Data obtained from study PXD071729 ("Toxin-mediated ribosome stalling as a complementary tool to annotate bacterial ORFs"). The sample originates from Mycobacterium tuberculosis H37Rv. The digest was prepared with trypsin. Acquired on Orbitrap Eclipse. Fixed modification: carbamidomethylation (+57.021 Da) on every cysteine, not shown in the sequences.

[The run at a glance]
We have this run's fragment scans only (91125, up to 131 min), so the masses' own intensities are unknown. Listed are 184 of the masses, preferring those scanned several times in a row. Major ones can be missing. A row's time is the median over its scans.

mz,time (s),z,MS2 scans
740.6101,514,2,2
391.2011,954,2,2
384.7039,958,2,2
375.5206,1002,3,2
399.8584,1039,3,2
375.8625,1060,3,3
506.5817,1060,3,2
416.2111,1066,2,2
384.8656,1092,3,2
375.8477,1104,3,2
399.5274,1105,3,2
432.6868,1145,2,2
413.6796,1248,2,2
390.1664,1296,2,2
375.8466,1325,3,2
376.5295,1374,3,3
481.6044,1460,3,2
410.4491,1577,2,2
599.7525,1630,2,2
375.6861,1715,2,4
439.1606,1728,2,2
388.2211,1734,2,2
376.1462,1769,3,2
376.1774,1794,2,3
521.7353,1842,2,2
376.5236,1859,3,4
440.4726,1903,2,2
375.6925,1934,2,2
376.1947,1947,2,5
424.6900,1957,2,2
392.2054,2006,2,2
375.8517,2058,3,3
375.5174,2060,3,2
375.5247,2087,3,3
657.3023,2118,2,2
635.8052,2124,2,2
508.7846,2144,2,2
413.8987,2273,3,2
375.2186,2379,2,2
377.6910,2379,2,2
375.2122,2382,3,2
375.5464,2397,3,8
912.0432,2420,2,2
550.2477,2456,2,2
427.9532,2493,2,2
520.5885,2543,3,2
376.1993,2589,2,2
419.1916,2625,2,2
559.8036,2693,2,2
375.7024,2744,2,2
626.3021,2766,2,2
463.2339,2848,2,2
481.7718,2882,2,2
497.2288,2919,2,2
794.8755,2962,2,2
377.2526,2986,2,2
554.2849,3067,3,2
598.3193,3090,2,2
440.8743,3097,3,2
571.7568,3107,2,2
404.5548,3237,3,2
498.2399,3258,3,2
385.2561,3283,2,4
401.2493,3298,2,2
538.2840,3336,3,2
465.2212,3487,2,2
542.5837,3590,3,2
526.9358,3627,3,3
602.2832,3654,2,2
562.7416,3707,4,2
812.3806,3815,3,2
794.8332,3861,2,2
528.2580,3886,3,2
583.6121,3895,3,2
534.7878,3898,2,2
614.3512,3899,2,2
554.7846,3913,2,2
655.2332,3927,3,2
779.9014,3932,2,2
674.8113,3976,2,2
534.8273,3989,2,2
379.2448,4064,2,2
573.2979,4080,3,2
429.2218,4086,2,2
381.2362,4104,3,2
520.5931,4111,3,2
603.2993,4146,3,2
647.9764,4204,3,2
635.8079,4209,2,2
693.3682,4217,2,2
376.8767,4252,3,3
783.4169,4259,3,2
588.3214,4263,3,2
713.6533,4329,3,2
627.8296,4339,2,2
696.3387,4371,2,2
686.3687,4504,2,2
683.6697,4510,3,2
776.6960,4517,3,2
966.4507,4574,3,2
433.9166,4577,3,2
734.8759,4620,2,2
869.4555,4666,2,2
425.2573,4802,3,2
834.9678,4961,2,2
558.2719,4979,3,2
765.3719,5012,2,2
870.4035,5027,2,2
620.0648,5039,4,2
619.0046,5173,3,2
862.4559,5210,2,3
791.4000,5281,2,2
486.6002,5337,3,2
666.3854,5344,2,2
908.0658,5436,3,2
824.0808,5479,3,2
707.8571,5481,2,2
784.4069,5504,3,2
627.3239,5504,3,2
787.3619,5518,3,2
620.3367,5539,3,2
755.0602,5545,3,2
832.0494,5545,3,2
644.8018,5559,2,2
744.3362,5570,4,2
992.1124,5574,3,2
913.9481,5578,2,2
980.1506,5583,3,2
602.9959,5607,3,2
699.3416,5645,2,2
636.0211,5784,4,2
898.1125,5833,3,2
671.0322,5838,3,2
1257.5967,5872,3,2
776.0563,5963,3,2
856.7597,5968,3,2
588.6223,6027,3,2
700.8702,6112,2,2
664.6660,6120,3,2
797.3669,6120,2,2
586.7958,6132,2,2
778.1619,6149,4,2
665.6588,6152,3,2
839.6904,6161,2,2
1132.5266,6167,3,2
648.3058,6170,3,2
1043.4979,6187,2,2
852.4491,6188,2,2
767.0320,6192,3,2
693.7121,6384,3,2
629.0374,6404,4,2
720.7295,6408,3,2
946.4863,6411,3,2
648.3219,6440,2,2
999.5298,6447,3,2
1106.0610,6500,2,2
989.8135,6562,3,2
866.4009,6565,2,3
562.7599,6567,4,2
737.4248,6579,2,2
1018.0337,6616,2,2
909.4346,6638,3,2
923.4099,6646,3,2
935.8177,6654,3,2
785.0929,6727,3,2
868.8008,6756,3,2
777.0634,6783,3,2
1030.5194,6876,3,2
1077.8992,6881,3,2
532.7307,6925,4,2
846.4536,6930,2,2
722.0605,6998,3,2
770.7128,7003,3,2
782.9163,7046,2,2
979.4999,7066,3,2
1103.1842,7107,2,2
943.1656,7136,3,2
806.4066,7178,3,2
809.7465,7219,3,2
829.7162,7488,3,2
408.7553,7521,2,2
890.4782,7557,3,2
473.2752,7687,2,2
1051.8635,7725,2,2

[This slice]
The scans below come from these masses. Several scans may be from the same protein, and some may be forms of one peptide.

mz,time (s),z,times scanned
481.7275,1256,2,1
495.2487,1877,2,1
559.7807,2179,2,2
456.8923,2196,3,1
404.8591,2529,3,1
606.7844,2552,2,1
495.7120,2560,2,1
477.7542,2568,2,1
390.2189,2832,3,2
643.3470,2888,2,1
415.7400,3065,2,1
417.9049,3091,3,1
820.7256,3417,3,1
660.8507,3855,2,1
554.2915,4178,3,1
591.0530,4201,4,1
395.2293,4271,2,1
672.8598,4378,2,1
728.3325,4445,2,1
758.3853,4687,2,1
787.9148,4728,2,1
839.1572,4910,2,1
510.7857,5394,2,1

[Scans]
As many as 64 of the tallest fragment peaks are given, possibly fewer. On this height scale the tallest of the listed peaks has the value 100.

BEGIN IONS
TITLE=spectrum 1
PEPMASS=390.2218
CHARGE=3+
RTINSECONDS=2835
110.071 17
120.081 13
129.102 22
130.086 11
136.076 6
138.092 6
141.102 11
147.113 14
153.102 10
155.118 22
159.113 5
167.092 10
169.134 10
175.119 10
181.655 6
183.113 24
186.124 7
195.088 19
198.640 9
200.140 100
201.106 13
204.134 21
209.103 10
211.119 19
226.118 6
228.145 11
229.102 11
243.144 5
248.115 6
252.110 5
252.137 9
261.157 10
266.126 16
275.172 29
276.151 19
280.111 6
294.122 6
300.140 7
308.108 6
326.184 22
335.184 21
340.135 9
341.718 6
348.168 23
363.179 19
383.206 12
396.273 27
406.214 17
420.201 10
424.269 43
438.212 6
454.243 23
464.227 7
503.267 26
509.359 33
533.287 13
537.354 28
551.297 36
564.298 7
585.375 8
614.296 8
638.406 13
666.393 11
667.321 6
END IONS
ID: ARPVLEPMAGK 0.99
Peak labels:
mz,ion
129.102,y1-H2O+
130.086,y1-NH3+
138.092,y3++
147.113,y1+
186.124,y2-H2O+
204.134,y2+
211.119,b2-NH3+
228.145,b2+
252.137,y5++
275.172,y3+
300.140,int(PMA)
396.273,a4+
406.214,y4+
424.269,b4+
503.267,y5+
509.359,a5+
537.354,b5+
614.296,y6-H2O+
666.393,b6+

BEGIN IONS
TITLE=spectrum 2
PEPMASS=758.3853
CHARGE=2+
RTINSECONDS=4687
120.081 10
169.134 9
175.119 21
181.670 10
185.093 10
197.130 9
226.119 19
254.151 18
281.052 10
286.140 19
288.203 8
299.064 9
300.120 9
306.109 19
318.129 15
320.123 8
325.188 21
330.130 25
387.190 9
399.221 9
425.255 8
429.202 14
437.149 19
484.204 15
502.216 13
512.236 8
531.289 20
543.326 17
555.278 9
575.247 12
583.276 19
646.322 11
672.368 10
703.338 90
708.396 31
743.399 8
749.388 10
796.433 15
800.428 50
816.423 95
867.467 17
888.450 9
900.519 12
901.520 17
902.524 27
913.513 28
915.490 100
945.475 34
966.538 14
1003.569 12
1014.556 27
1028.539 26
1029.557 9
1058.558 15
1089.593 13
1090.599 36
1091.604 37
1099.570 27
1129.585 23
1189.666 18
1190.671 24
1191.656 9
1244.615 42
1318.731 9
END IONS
ID: ATVDDVVLGDNELR 0.99
Peak labels:
mz,ion
175.119,y1+
254.151,b3-H2O+
286.140,int(LGD)
288.203,y2+
330.130,int(VDD)
387.190,b4+
429.202,int(VDDV)
484.204,b5-H2O+
502.216,b5+
531.289,y4+
583.276,b6-H2O+
646.322,y5+
703.338,y6+
749.388,parent-H2O++
816.423,y7+
915.490,y8+
1014.556,y9+
1129.585,y10+
1244.615,y11+

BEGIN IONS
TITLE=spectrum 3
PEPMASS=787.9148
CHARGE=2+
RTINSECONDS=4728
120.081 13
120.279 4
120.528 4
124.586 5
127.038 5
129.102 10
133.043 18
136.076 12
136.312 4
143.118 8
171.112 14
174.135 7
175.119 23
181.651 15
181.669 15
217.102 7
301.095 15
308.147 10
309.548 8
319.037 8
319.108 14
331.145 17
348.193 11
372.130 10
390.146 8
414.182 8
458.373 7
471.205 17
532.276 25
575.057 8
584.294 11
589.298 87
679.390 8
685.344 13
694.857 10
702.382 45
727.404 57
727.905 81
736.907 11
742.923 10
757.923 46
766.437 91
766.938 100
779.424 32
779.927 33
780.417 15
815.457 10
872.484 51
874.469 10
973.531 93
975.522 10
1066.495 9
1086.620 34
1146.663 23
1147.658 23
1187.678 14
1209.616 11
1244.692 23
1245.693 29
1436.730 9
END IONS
ID: VACGTITGLLGPSGSGK 0.99
Peak labels:
mz,ion
129.102,y1-H2O+
133.043,Imm-C(cam)
143.118,a2+
171.112,b2+
319.108,int(CGT)
331.145,b3+
348.193,y4+
390.146,int(ACGT)
471.205,b5-H2O+
532.276,y6+
584.294,b6-H2O+
589.298,y7+
685.344,b7-H2O+
702.382,y8+
815.457,y9+
872.484,y10+
973.531,y11+
1086.620,y12+
1187.678,y13+
1209.616,b13-H2O+
1244.692,y14+
1245.693,y14+ 13C

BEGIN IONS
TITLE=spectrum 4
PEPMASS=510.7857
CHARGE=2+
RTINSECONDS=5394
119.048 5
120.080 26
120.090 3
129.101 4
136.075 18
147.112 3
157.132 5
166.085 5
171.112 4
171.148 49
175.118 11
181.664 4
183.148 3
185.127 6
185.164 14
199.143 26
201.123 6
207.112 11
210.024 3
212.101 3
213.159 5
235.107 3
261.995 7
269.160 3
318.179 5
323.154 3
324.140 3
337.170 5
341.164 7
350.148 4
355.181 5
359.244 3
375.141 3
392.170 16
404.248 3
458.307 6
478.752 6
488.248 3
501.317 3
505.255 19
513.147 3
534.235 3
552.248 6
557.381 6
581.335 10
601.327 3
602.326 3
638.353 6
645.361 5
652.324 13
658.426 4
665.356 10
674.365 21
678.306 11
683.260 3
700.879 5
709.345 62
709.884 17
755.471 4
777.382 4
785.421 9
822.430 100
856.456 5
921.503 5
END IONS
ID: VVLGFLGCR 0.99
Peak labels:
mz,ion
120.080,Imm-F
171.112,int(LG)
171.148,a2+
175.118,y1+
185.164,int(VL-CO)
199.143,b2+
213.159,int(VL)
318.179,int(LGF)
355.181,y6++
375.141,y3-NH3+
392.170,y3+
505.255,y4+
652.324,y5+
709.345,y6+
822.430,y7+
921.503,y8+
Likely also present: YAFSFSGLK (2+, m/z 510.26): y1+ 147.112, b2+ 235.107, y4+ 404.248, y6+ 638.353, y7+ 785.421, y8+ 856.456

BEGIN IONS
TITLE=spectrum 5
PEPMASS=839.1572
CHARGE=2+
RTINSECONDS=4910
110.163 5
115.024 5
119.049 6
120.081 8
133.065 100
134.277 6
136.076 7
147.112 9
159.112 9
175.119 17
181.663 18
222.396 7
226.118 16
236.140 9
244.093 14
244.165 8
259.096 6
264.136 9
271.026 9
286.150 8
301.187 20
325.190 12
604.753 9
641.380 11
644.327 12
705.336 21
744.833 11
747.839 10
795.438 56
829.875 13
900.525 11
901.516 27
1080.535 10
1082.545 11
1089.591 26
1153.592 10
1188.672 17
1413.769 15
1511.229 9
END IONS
ID: unknown

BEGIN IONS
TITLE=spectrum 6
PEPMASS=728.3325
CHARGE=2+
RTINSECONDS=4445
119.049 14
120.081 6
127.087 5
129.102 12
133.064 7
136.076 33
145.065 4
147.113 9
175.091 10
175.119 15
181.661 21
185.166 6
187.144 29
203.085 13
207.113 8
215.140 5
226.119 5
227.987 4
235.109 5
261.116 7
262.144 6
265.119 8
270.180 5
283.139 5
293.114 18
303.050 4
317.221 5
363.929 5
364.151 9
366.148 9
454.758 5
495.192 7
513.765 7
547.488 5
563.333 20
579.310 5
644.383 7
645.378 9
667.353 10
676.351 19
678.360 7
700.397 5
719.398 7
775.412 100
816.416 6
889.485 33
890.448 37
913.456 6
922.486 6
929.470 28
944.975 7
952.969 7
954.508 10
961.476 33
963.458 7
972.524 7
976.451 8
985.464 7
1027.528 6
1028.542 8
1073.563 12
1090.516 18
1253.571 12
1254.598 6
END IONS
ID: MAYEADPDAFVAR 0.99
Peak labels:
mz,ion
120.081,Imm-F
136.076,Imm-Y
175.091,a2+
175.119,y1+
203.085,b2+
207.113,int(AY-CO)
235.109,int(AY)
265.119,int(YE-CO)
293.114,int(YE)
364.151,int(AYE)
366.148,b3+
495.192,b4+
563.333,y5+
678.360,y6+
775.412,y7+
890.448,y8+
961.476,y9+
1090.516,y10+
1253.571,y11+

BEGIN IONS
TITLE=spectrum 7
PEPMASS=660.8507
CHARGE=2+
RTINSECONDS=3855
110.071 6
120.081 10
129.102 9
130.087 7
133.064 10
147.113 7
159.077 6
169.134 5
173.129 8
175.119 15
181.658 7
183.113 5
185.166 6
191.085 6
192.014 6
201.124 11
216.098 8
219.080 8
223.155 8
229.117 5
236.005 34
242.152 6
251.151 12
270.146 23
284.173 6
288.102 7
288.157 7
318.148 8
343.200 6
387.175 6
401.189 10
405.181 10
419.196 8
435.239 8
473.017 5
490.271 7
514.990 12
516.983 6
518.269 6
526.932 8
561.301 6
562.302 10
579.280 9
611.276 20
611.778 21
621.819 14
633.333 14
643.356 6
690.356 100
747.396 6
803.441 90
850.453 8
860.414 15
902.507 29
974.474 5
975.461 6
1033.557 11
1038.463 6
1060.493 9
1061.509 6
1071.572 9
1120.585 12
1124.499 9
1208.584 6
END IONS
ID: LSSMVLGANSSVR 0.99
Peak labels:
mz,ion
173.129,a2+
175.119,y1+
183.113,b2-H2O+
191.085,int(SM-CO)
201.124,b2+
219.080,int(SM)
242.152,int(LGA)
270.146,b3-H2O+
288.157,b3+
318.148,int(SMV)
401.189,b4-H2O+
405.181,int(SSMV)
419.196,b4+
490.271,a5+
518.269,b5+
562.302,y5+
633.333,y6+
690.356,y7+
803.441,y8+
902.507,y9+
1033.557,y10+
1120.585,y11+

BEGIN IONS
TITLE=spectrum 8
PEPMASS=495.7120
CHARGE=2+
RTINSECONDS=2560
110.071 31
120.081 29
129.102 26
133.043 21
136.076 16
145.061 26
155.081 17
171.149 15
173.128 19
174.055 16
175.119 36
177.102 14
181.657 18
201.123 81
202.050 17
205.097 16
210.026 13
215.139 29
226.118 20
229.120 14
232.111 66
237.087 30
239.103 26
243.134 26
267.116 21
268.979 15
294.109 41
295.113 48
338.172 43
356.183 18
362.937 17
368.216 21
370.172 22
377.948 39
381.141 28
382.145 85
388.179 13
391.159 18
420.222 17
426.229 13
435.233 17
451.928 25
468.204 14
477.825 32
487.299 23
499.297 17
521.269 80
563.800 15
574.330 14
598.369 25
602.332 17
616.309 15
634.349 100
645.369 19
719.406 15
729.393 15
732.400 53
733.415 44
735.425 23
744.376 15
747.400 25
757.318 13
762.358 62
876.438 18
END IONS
ID: FGADPDPGAGS 0.90
Peak labels:
mz,ion
120.081,Imm-F
145.061,y2-H2O+
177.102,a2+
205.097,b2+
370.172,y5-H2O+
388.179,y5+
391.159,b4+
757.318,b8+

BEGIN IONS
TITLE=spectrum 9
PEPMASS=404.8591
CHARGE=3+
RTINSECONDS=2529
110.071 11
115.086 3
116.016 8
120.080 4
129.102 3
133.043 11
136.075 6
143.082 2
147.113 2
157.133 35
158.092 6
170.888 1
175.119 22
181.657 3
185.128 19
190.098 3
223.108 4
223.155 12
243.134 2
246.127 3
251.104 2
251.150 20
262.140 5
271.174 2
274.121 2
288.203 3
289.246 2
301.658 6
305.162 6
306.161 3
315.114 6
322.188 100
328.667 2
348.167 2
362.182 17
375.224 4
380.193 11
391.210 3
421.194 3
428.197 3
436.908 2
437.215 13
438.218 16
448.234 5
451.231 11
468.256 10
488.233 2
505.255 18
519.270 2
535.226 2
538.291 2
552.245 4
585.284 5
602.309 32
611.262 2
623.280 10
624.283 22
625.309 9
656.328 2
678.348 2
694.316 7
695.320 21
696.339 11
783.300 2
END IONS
ID: HLEACPGCLR 0.99
Peak labels:
mz,ion
110.071,Imm-H
133.043,Imm-C(cam)
158.092,y1-NH3+
175.119,y1+
223.155,a2+
251.150,b2+
271.174,y2-NH3+
288.203,y2+
301.658,y5++
315.114,int(CPG)
362.182,b3-H2O+
380.193,b3+
428.197,int(PGCL)
448.234,y3+
451.231,b4+
488.233,y4-NH3+
505.255,y4+
585.284,y5-NH3+
602.309,y5+
611.262,b5+
Likely also present: LAADDFR (2+, m/z 404.20): b2+ 185.128, y2+ 322.188, y3+ 437.215, y4+ 552.245, y5+ 623.280, y6+ 694.316

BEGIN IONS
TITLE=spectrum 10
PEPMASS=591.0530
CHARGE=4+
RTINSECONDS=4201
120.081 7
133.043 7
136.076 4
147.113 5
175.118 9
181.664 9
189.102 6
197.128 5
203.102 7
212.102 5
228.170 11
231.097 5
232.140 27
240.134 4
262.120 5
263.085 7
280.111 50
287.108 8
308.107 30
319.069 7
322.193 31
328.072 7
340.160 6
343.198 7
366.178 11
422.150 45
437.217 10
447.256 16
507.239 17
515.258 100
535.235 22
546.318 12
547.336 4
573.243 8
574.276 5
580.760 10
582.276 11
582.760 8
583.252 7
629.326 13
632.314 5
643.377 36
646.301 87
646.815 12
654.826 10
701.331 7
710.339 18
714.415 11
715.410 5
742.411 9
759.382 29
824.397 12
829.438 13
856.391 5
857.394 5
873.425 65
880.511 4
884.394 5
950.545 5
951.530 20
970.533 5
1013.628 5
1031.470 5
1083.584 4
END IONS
ID: EVHALAESHGM[Oxidation]LQLDAPVSGGVK 0.90
Peak labels:
mz,ion
147.113,y1+
228.170,y2-H2O+
322.193,y7++
343.198,y4-NH3+
366.178,b3+
437.217,b4+
447.256,y5+
507.239,b10-H2O++
580.760,b11-H2O++
643.377,y7+
701.331,b13-H2O++
710.339,b13++
714.415,y8+
824.397,b15++
829.438,y9+
Likely also present: CFNIMPADGR (2+, m/z 590.77): y1+ 175.118, y2+ 232.140, b2+ 308.107, b3+ 422.150, y5+ 515.258, b4+ 535.235, y6+ 646.301, y7+ 759.382, y8+ 873.425

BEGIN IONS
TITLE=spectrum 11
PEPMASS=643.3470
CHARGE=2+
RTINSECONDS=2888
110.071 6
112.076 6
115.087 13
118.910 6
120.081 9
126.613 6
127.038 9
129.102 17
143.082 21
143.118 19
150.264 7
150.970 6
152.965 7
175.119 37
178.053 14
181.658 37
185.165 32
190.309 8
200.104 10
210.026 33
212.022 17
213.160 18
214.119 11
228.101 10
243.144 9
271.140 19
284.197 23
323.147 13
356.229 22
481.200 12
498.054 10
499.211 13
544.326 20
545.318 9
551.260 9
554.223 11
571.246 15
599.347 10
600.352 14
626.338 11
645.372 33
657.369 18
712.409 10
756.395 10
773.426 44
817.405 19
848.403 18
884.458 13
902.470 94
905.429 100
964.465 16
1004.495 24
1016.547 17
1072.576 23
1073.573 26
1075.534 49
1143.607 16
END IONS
ID: AAAGIEQTNAALR 0.99
Peak labels:
mz,ion
115.087,a2+
143.082,b2+
175.119,y1+
200.104,int(AAG)
214.119,b3+
243.144,a4+
271.140,b4+
544.326,y5+
645.372,y6+
756.395,y7-NH3+
773.426,y7+
884.458,y8-H2O+
902.470,y8+
1072.576,y10+
1073.573,y10+ 13C
1143.607,y11+
Likely also present: VIAVGGQTVQCR (2+, m/z 644.35): b2+ 213.160, b3+ 284.197, y7+ 848.403, y8+ 905.429, y9+ 1004.495, y10+ 1075.534

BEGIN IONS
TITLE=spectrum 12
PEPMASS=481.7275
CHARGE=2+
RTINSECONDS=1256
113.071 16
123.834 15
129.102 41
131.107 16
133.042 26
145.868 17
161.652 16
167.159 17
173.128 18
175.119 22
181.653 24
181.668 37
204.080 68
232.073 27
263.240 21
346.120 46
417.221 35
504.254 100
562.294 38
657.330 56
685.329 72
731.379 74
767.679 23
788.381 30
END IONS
ID: CANLSGGQR 0.99
Peak labels:
mz,ion
133.042,a1+
175.119,y1+
204.080,a2+
232.073,b2+
346.120,b3+
417.221,y4+
504.254,y5+
731.379,y7+

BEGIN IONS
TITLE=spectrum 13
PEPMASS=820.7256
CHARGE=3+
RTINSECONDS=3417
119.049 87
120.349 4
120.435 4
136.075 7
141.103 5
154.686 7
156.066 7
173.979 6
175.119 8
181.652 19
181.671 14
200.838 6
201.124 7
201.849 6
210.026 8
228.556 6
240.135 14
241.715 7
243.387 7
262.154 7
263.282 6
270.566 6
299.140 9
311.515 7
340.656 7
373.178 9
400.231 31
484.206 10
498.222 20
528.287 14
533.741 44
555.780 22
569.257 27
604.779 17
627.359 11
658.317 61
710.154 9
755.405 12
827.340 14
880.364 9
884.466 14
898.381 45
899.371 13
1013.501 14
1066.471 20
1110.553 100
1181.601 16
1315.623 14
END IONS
ID: TPEPDSAEAPAAAAAPEEQVQPQR 0.98
Peak labels:
mz,ion
175.119,y1+
240.135,int(APA)
400.231,y3+
484.206,int(PEEQ)
528.287,y4+
555.780,y9++
627.359,y5+
755.405,y6+
827.340,b8+
880.364,b9-H2O+
884.466,y7+
898.381,b9+
1013.501,y8+
1066.471,b11+
1110.553,y9+
1181.601,y10+

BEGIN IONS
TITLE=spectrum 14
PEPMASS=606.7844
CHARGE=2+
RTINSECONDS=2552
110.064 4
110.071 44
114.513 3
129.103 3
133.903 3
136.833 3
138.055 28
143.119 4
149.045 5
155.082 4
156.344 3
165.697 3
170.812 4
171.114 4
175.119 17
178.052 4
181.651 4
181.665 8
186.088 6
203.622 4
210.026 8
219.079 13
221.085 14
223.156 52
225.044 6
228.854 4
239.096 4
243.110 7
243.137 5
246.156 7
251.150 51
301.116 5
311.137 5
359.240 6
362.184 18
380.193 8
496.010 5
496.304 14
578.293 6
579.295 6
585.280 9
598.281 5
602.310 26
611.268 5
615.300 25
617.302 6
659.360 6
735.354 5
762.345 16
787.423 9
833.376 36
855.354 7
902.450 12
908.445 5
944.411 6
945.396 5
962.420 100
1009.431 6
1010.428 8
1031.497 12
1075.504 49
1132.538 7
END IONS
The same neutral mass as scan 9, at another charge and at about the same time. The peaks in common include that scan's b2+, b3+, b5+, y1+ and y5+.
ID: HLEACPGCLR 0.99
Peak labels:
mz,ion
110.071,Imm-H
155.082,int(PG)
175.119,y1+
223.156,a2+
243.137,int(LE)
251.150,b2+
362.184,b3-H2O+
380.193,b3+
585.280,y5-NH3+
602.310,y5+
611.268,b5+
762.345,y6+
833.376,y7+
944.411,y8-H2O+
945.396,y8-NH3+
962.420,y8+
1075.504,y9+
Likely also present: AM[Oxidation]ANGEPTEDQYHIAR (3+, m/z 606.94): b2+ 219.079, y2+ 246.156, y3+ 359.240, y5+ 659.360, y6+ 787.423, y7+ 902.450, y8+ 1031.497, y9+ 1132.538

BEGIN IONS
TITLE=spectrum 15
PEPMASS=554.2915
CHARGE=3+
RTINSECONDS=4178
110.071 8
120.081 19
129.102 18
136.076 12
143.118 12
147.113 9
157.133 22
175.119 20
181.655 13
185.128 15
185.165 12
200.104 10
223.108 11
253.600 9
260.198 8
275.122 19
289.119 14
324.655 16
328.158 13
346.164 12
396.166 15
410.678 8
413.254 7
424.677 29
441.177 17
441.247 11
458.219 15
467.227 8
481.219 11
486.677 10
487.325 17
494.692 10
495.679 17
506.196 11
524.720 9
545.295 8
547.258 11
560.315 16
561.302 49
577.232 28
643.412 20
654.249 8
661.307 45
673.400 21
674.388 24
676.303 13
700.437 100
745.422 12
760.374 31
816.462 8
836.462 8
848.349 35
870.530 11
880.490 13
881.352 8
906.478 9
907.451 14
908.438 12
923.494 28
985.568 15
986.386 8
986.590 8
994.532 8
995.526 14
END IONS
ID: AHHCAVDGLGGVNLIK 0.99
Peak labels:
mz,ion
110.071,Imm-H
129.102,y1-H2O+
147.113,y1+
253.600,b4++
260.198,y2+
289.119,b5++
346.164,b3+
396.166,b7++
424.677,b8++
481.219,b9++
487.325,y4+
506.196,b4+
577.232,b5+
643.412,y6+
676.303,b6+
700.437,y7+
848.349,b8+
985.568,y10+

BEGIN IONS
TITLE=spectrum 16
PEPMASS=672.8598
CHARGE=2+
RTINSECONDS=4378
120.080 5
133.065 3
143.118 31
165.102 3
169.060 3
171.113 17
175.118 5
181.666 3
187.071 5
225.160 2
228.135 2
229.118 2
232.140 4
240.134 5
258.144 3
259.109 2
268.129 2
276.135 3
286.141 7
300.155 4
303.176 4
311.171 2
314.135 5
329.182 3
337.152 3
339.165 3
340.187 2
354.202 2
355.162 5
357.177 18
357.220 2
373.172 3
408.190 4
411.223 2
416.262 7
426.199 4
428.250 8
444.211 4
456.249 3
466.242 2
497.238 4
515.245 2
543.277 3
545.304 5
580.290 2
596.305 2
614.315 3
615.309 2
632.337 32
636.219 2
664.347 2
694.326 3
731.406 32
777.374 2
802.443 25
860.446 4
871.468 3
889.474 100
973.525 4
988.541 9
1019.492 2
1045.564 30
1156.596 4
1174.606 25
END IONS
ID: AVEGVSAVSELAGR 0.99
Peak labels:
mz,ion
143.118,a2+
169.060,int(EG-H2O)
171.113,b2+
175.118,y1+
187.071,int(EG)
229.118,int(VE)
232.140,y2+
240.134,int(VSA-H2O)
258.144,int(VSA)
268.129,int(VEG-H2O)
286.141,int(VEG)
300.155,b3+
303.176,y3+
329.182,a4+
339.165,b4-H2O+
357.177,b4+
373.172,int(EGVS)
416.262,y4+
428.250,a5+
456.249,b5+
543.277,b6+
545.304,y5+
596.305,b7-H2O+
614.315,b7+
615.309,y6-NH3+
632.337,y6+
664.347,parent-NH3++
731.406,y7+
802.443,y8+
871.468,y9-H2O+
889.474,y9+
988.541,y10+
1045.564,y11+
1156.596,y12-H2O+
1174.606,y12+

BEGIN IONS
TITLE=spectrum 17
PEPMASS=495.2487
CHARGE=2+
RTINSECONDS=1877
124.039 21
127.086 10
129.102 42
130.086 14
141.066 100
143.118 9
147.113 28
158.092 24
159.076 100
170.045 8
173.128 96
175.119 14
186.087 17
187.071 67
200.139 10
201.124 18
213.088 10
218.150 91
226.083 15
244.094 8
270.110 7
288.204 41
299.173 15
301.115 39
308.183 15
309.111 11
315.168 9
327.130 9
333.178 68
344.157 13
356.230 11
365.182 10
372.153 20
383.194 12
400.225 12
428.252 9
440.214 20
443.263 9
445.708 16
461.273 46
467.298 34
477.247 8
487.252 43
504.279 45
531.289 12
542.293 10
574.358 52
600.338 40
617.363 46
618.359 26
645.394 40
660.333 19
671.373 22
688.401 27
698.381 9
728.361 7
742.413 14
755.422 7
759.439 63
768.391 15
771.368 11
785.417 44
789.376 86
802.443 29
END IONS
ID: TVEEQDIR 0.99
Peak labels:
mz,ion
158.092,y1-NH3+
173.128,a2+
175.119,y1+
201.124,b2+
288.204,y2+
531.289,y4+
660.333,y5+
771.368,y6-H2O+
789.376,y6+

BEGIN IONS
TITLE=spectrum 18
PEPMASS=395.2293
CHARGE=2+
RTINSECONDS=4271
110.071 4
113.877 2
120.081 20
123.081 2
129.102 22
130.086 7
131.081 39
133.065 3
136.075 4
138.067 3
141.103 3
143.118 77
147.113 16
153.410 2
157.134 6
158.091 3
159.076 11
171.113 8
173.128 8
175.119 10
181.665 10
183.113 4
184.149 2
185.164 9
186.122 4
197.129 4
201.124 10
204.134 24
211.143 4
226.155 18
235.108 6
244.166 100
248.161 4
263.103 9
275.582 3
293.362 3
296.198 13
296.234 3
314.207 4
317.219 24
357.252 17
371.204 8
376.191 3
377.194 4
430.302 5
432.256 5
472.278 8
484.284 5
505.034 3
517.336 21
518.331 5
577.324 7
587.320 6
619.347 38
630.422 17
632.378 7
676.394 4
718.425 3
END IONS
ID: AVFDLPK 0.99
Peak labels:
mz,ion
120.081,Imm-F
129.102,y1-H2O+
130.086,y1-NH3+
143.118,a2+
147.113,y1+
171.113,b2+
211.143,int(LP)
226.155,y2-H2O+
235.108,int(FD-CO)
244.166,y2+
263.103,int(FD)
357.252,y3+
376.191,int(FDL)
472.278,y4+
619.347,y5+
718.425,y6+

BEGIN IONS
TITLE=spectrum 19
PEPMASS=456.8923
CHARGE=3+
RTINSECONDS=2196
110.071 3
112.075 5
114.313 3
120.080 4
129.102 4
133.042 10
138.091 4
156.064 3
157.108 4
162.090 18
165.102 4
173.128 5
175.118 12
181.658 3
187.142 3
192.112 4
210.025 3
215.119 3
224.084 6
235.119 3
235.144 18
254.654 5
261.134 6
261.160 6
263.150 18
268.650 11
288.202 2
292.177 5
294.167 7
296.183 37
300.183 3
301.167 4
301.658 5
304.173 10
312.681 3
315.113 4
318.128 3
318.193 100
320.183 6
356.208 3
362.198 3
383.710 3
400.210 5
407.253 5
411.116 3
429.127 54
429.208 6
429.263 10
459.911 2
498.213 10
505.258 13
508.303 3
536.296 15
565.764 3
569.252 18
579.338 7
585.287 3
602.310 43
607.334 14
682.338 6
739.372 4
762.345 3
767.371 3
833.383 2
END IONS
Compared with scan 9, the neutral mass is about 156.10 Da heavier. Recurring here: scan 9's y1+, y2+, y4+, y5+ and y5++. Shifted by that mass: that scan's b2+ to 407.253 (b3+ here), b3+ to 536.296 (b4+ here), b4+ to 607.334 (b5+ here), b5+ to 767.371 (b6+ here).
ID: RHLEACPGCLR 0.99
Peak labels:
mz,ion
110.071,Imm-H
133.042,Imm-C(cam)
157.108,y1-H2O+
175.118,y1+
268.650,b4++
288.202,y2+
294.167,b2+
301.658,y5++
304.173,b5++
315.113,int(CPG)
407.253,b3+
505.258,y4+
508.303,a4+
536.296,b4+
579.338,a5+
585.287,y5-NH3+
602.310,y5+
607.334,b5+
739.372,a6+
762.345,y6+
767.371,b6+
833.383,y7+

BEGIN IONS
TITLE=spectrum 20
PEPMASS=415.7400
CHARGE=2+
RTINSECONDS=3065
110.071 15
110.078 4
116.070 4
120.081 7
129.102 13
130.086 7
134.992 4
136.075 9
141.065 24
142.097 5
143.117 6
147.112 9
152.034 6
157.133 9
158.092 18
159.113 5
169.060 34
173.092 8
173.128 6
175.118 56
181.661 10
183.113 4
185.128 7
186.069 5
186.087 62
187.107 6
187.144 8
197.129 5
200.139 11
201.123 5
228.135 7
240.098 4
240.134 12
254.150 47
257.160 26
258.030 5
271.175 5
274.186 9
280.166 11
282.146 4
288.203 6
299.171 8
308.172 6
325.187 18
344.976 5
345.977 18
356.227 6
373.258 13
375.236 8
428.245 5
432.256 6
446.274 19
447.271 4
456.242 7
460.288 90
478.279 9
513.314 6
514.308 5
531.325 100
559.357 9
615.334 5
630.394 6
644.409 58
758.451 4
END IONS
ID: EAALASLR 0.99
Peak labels:
mz,ion
158.092,y1-NH3+
173.092,a2+
175.118,y1+
271.175,y2-NH3+
288.203,y2+
375.236,y3+
446.274,y4+
456.242,b5+
559.357,y5+
630.394,y6+
Likely also present: ANLASVVR (2+, m/z 415.25): b2+ 186.087, y2+ 274.186, b3+ 299.171, y3+ 373.258, y4+ 460.288, y5+ 531.325, y6+ 644.409, y7+ 758.451

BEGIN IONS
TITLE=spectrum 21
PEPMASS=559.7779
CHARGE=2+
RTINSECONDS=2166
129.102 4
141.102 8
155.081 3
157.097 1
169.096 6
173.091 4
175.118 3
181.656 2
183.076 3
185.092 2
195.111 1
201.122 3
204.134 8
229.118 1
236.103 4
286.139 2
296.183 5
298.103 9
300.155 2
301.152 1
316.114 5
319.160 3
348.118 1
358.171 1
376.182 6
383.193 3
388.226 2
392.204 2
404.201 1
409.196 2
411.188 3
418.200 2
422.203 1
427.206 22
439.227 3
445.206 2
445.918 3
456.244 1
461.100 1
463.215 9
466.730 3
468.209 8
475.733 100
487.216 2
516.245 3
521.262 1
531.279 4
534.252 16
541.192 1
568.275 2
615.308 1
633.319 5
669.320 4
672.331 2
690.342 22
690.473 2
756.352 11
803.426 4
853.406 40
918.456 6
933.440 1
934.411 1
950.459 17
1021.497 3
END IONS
ID: PAPPSTEYTR 0.99
Peak labels:
mz,ion
141.102,a2+
157.097,int(PS-CO)
169.096,b2+
175.118,y1+
185.092,int(PS)
195.111,int(PP)
286.139,int(PST)
383.193,int(PPST)
418.200,y7-H2O++
422.203,y3-NH3+
427.206,y7++
439.227,y3+
466.730,y8-H2O++
475.733,y8++
568.275,y4+
669.320,y5+
756.352,y6+
853.406,y7+
933.440,y8-NH3+
950.459,y8+
1021.497,y9+

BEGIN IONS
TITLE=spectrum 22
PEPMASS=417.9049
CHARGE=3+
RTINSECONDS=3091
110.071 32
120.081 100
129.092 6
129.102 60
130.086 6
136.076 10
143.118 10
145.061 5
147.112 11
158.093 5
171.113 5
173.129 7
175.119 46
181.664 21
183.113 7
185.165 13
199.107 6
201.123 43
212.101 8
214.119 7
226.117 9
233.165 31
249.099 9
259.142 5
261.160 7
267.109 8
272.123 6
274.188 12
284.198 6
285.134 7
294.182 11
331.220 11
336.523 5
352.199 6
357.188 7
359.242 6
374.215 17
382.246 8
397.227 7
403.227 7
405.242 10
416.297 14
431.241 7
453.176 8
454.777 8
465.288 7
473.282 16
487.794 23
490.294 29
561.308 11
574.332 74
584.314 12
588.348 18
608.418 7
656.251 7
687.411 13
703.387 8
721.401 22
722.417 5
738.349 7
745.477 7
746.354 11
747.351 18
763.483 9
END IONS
ID: DGVAVILHDRR via the M+1 peak 0.99
Peak labels:
mz,ion
110.071,Imm-H
145.061,a2+
158.093,y1-NH3+
175.119,y1+
272.123,b3+
331.220,y2+
403.227,b8++
405.242,y6++
454.777,y7++
490.294,y8++

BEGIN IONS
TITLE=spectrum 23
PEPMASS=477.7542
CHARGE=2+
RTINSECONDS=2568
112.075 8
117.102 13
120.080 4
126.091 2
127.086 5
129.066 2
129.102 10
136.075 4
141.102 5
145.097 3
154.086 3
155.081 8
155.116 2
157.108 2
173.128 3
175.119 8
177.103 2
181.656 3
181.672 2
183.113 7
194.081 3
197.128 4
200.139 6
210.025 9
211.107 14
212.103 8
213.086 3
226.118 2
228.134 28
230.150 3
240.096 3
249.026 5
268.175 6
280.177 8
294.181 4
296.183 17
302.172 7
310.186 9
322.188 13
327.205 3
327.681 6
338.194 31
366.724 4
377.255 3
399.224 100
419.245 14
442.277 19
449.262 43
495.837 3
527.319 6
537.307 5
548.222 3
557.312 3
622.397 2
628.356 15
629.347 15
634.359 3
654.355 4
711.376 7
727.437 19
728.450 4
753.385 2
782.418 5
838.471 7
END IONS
ID: ATAGPDPLGR 0.90
Peak labels:
mz,ion
145.097,a2+
155.081,b2-H2O+
157.108,y1-H2O+
175.119,y1+
226.118,b3-H2O+
327.681,y6++
442.277,y4+
654.355,y6+
711.376,y7+
782.418,y8+

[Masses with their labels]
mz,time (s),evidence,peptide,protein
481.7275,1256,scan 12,CANLSGGQR,Probable conserved ATP-binding protein ABC transporter (O33189)
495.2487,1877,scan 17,TVEEQDIR,Rv2850c
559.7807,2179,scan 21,PAPPSTEYTR,Hydrolase (O06381)
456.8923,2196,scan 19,RHLEACPGCLR,rshA
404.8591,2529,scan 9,HLEACPGCLR,rshA
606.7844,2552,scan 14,HLEACPGCLR,rshA
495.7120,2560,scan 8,FGADPDPGAGS,echA15
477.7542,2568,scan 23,ATAGPDPLGR,Rv2850c
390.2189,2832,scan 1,ARPVLEPMAGK,mmsB
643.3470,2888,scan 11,AAAGIEQTNAALR,Possible acyltransferase (O07808)
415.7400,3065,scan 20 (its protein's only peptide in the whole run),EAALASLR,Conserved protein (O05876) (rests on one peptide)
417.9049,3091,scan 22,DGVAVILHDRR via the M+1 peak,glpQ2
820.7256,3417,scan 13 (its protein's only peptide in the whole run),TPEPDSAEAPAAAAAPEEQVQPQR,PPE2 (rests on one peptide)
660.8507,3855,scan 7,LSSMVLGANSSVR,Rv2285
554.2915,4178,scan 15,AHHCAVDGLGGVNLIK,Rv2285
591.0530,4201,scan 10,EVHALAESHGM[Oxidation]LQLDAPVSGGVK,mmsB
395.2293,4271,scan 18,AVFDLPK,Rv2285
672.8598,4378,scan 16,AVEGVSAVSELAGR,Rv2285
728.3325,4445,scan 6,MAYEADPDAFVAR,Rv2850c
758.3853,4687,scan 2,ATVDDVVLGDNELR,Rv2850c
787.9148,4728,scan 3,VACGTITGLLGPSGSGK,Probable conserved ATP-binding protein ABC transporter (O33189)
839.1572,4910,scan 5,unknown,-
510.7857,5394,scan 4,VVLGFLGCR,Rv2285

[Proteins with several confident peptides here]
- Scans 1 and 10: 2 peptides of Probable 3-hydroxyisobutyrate dehydrogenase (mmsB, P9WNY5). These scans cover residues 101-123 and 144-154 of its 294 residues.
- Scans 2, 6, 17 and 23: 4 peptides of Uncharacterized protein Rv2850c (Rv2850c, P9WPR3). These scans cover residues 189-201, 218-231, 266-273 and 560-569 of its 629 residues.
- Scans 3 and 12: 2 peptides of Probable conserved ATP-binding protein ABC transporter (Rv1687c, O33189). These scans cover residues 40-56 and 140-148 of its 255 residues.
- Scans 4, 7, 15, 16 and 18: 5 peptides of Putative diacyglycerol O-acyltransferase Rv2285 (Rv2285, P9WKB5). These scans cover residues 27-33, 133-148, 185-211 and 411-419 of its 445 residues.
- Scans 9, 14 and 19: 2 peptides of Anti-sigma factor RshA (rshA, P9WJ69). These scans cover residues 48-58 of its 101 residues.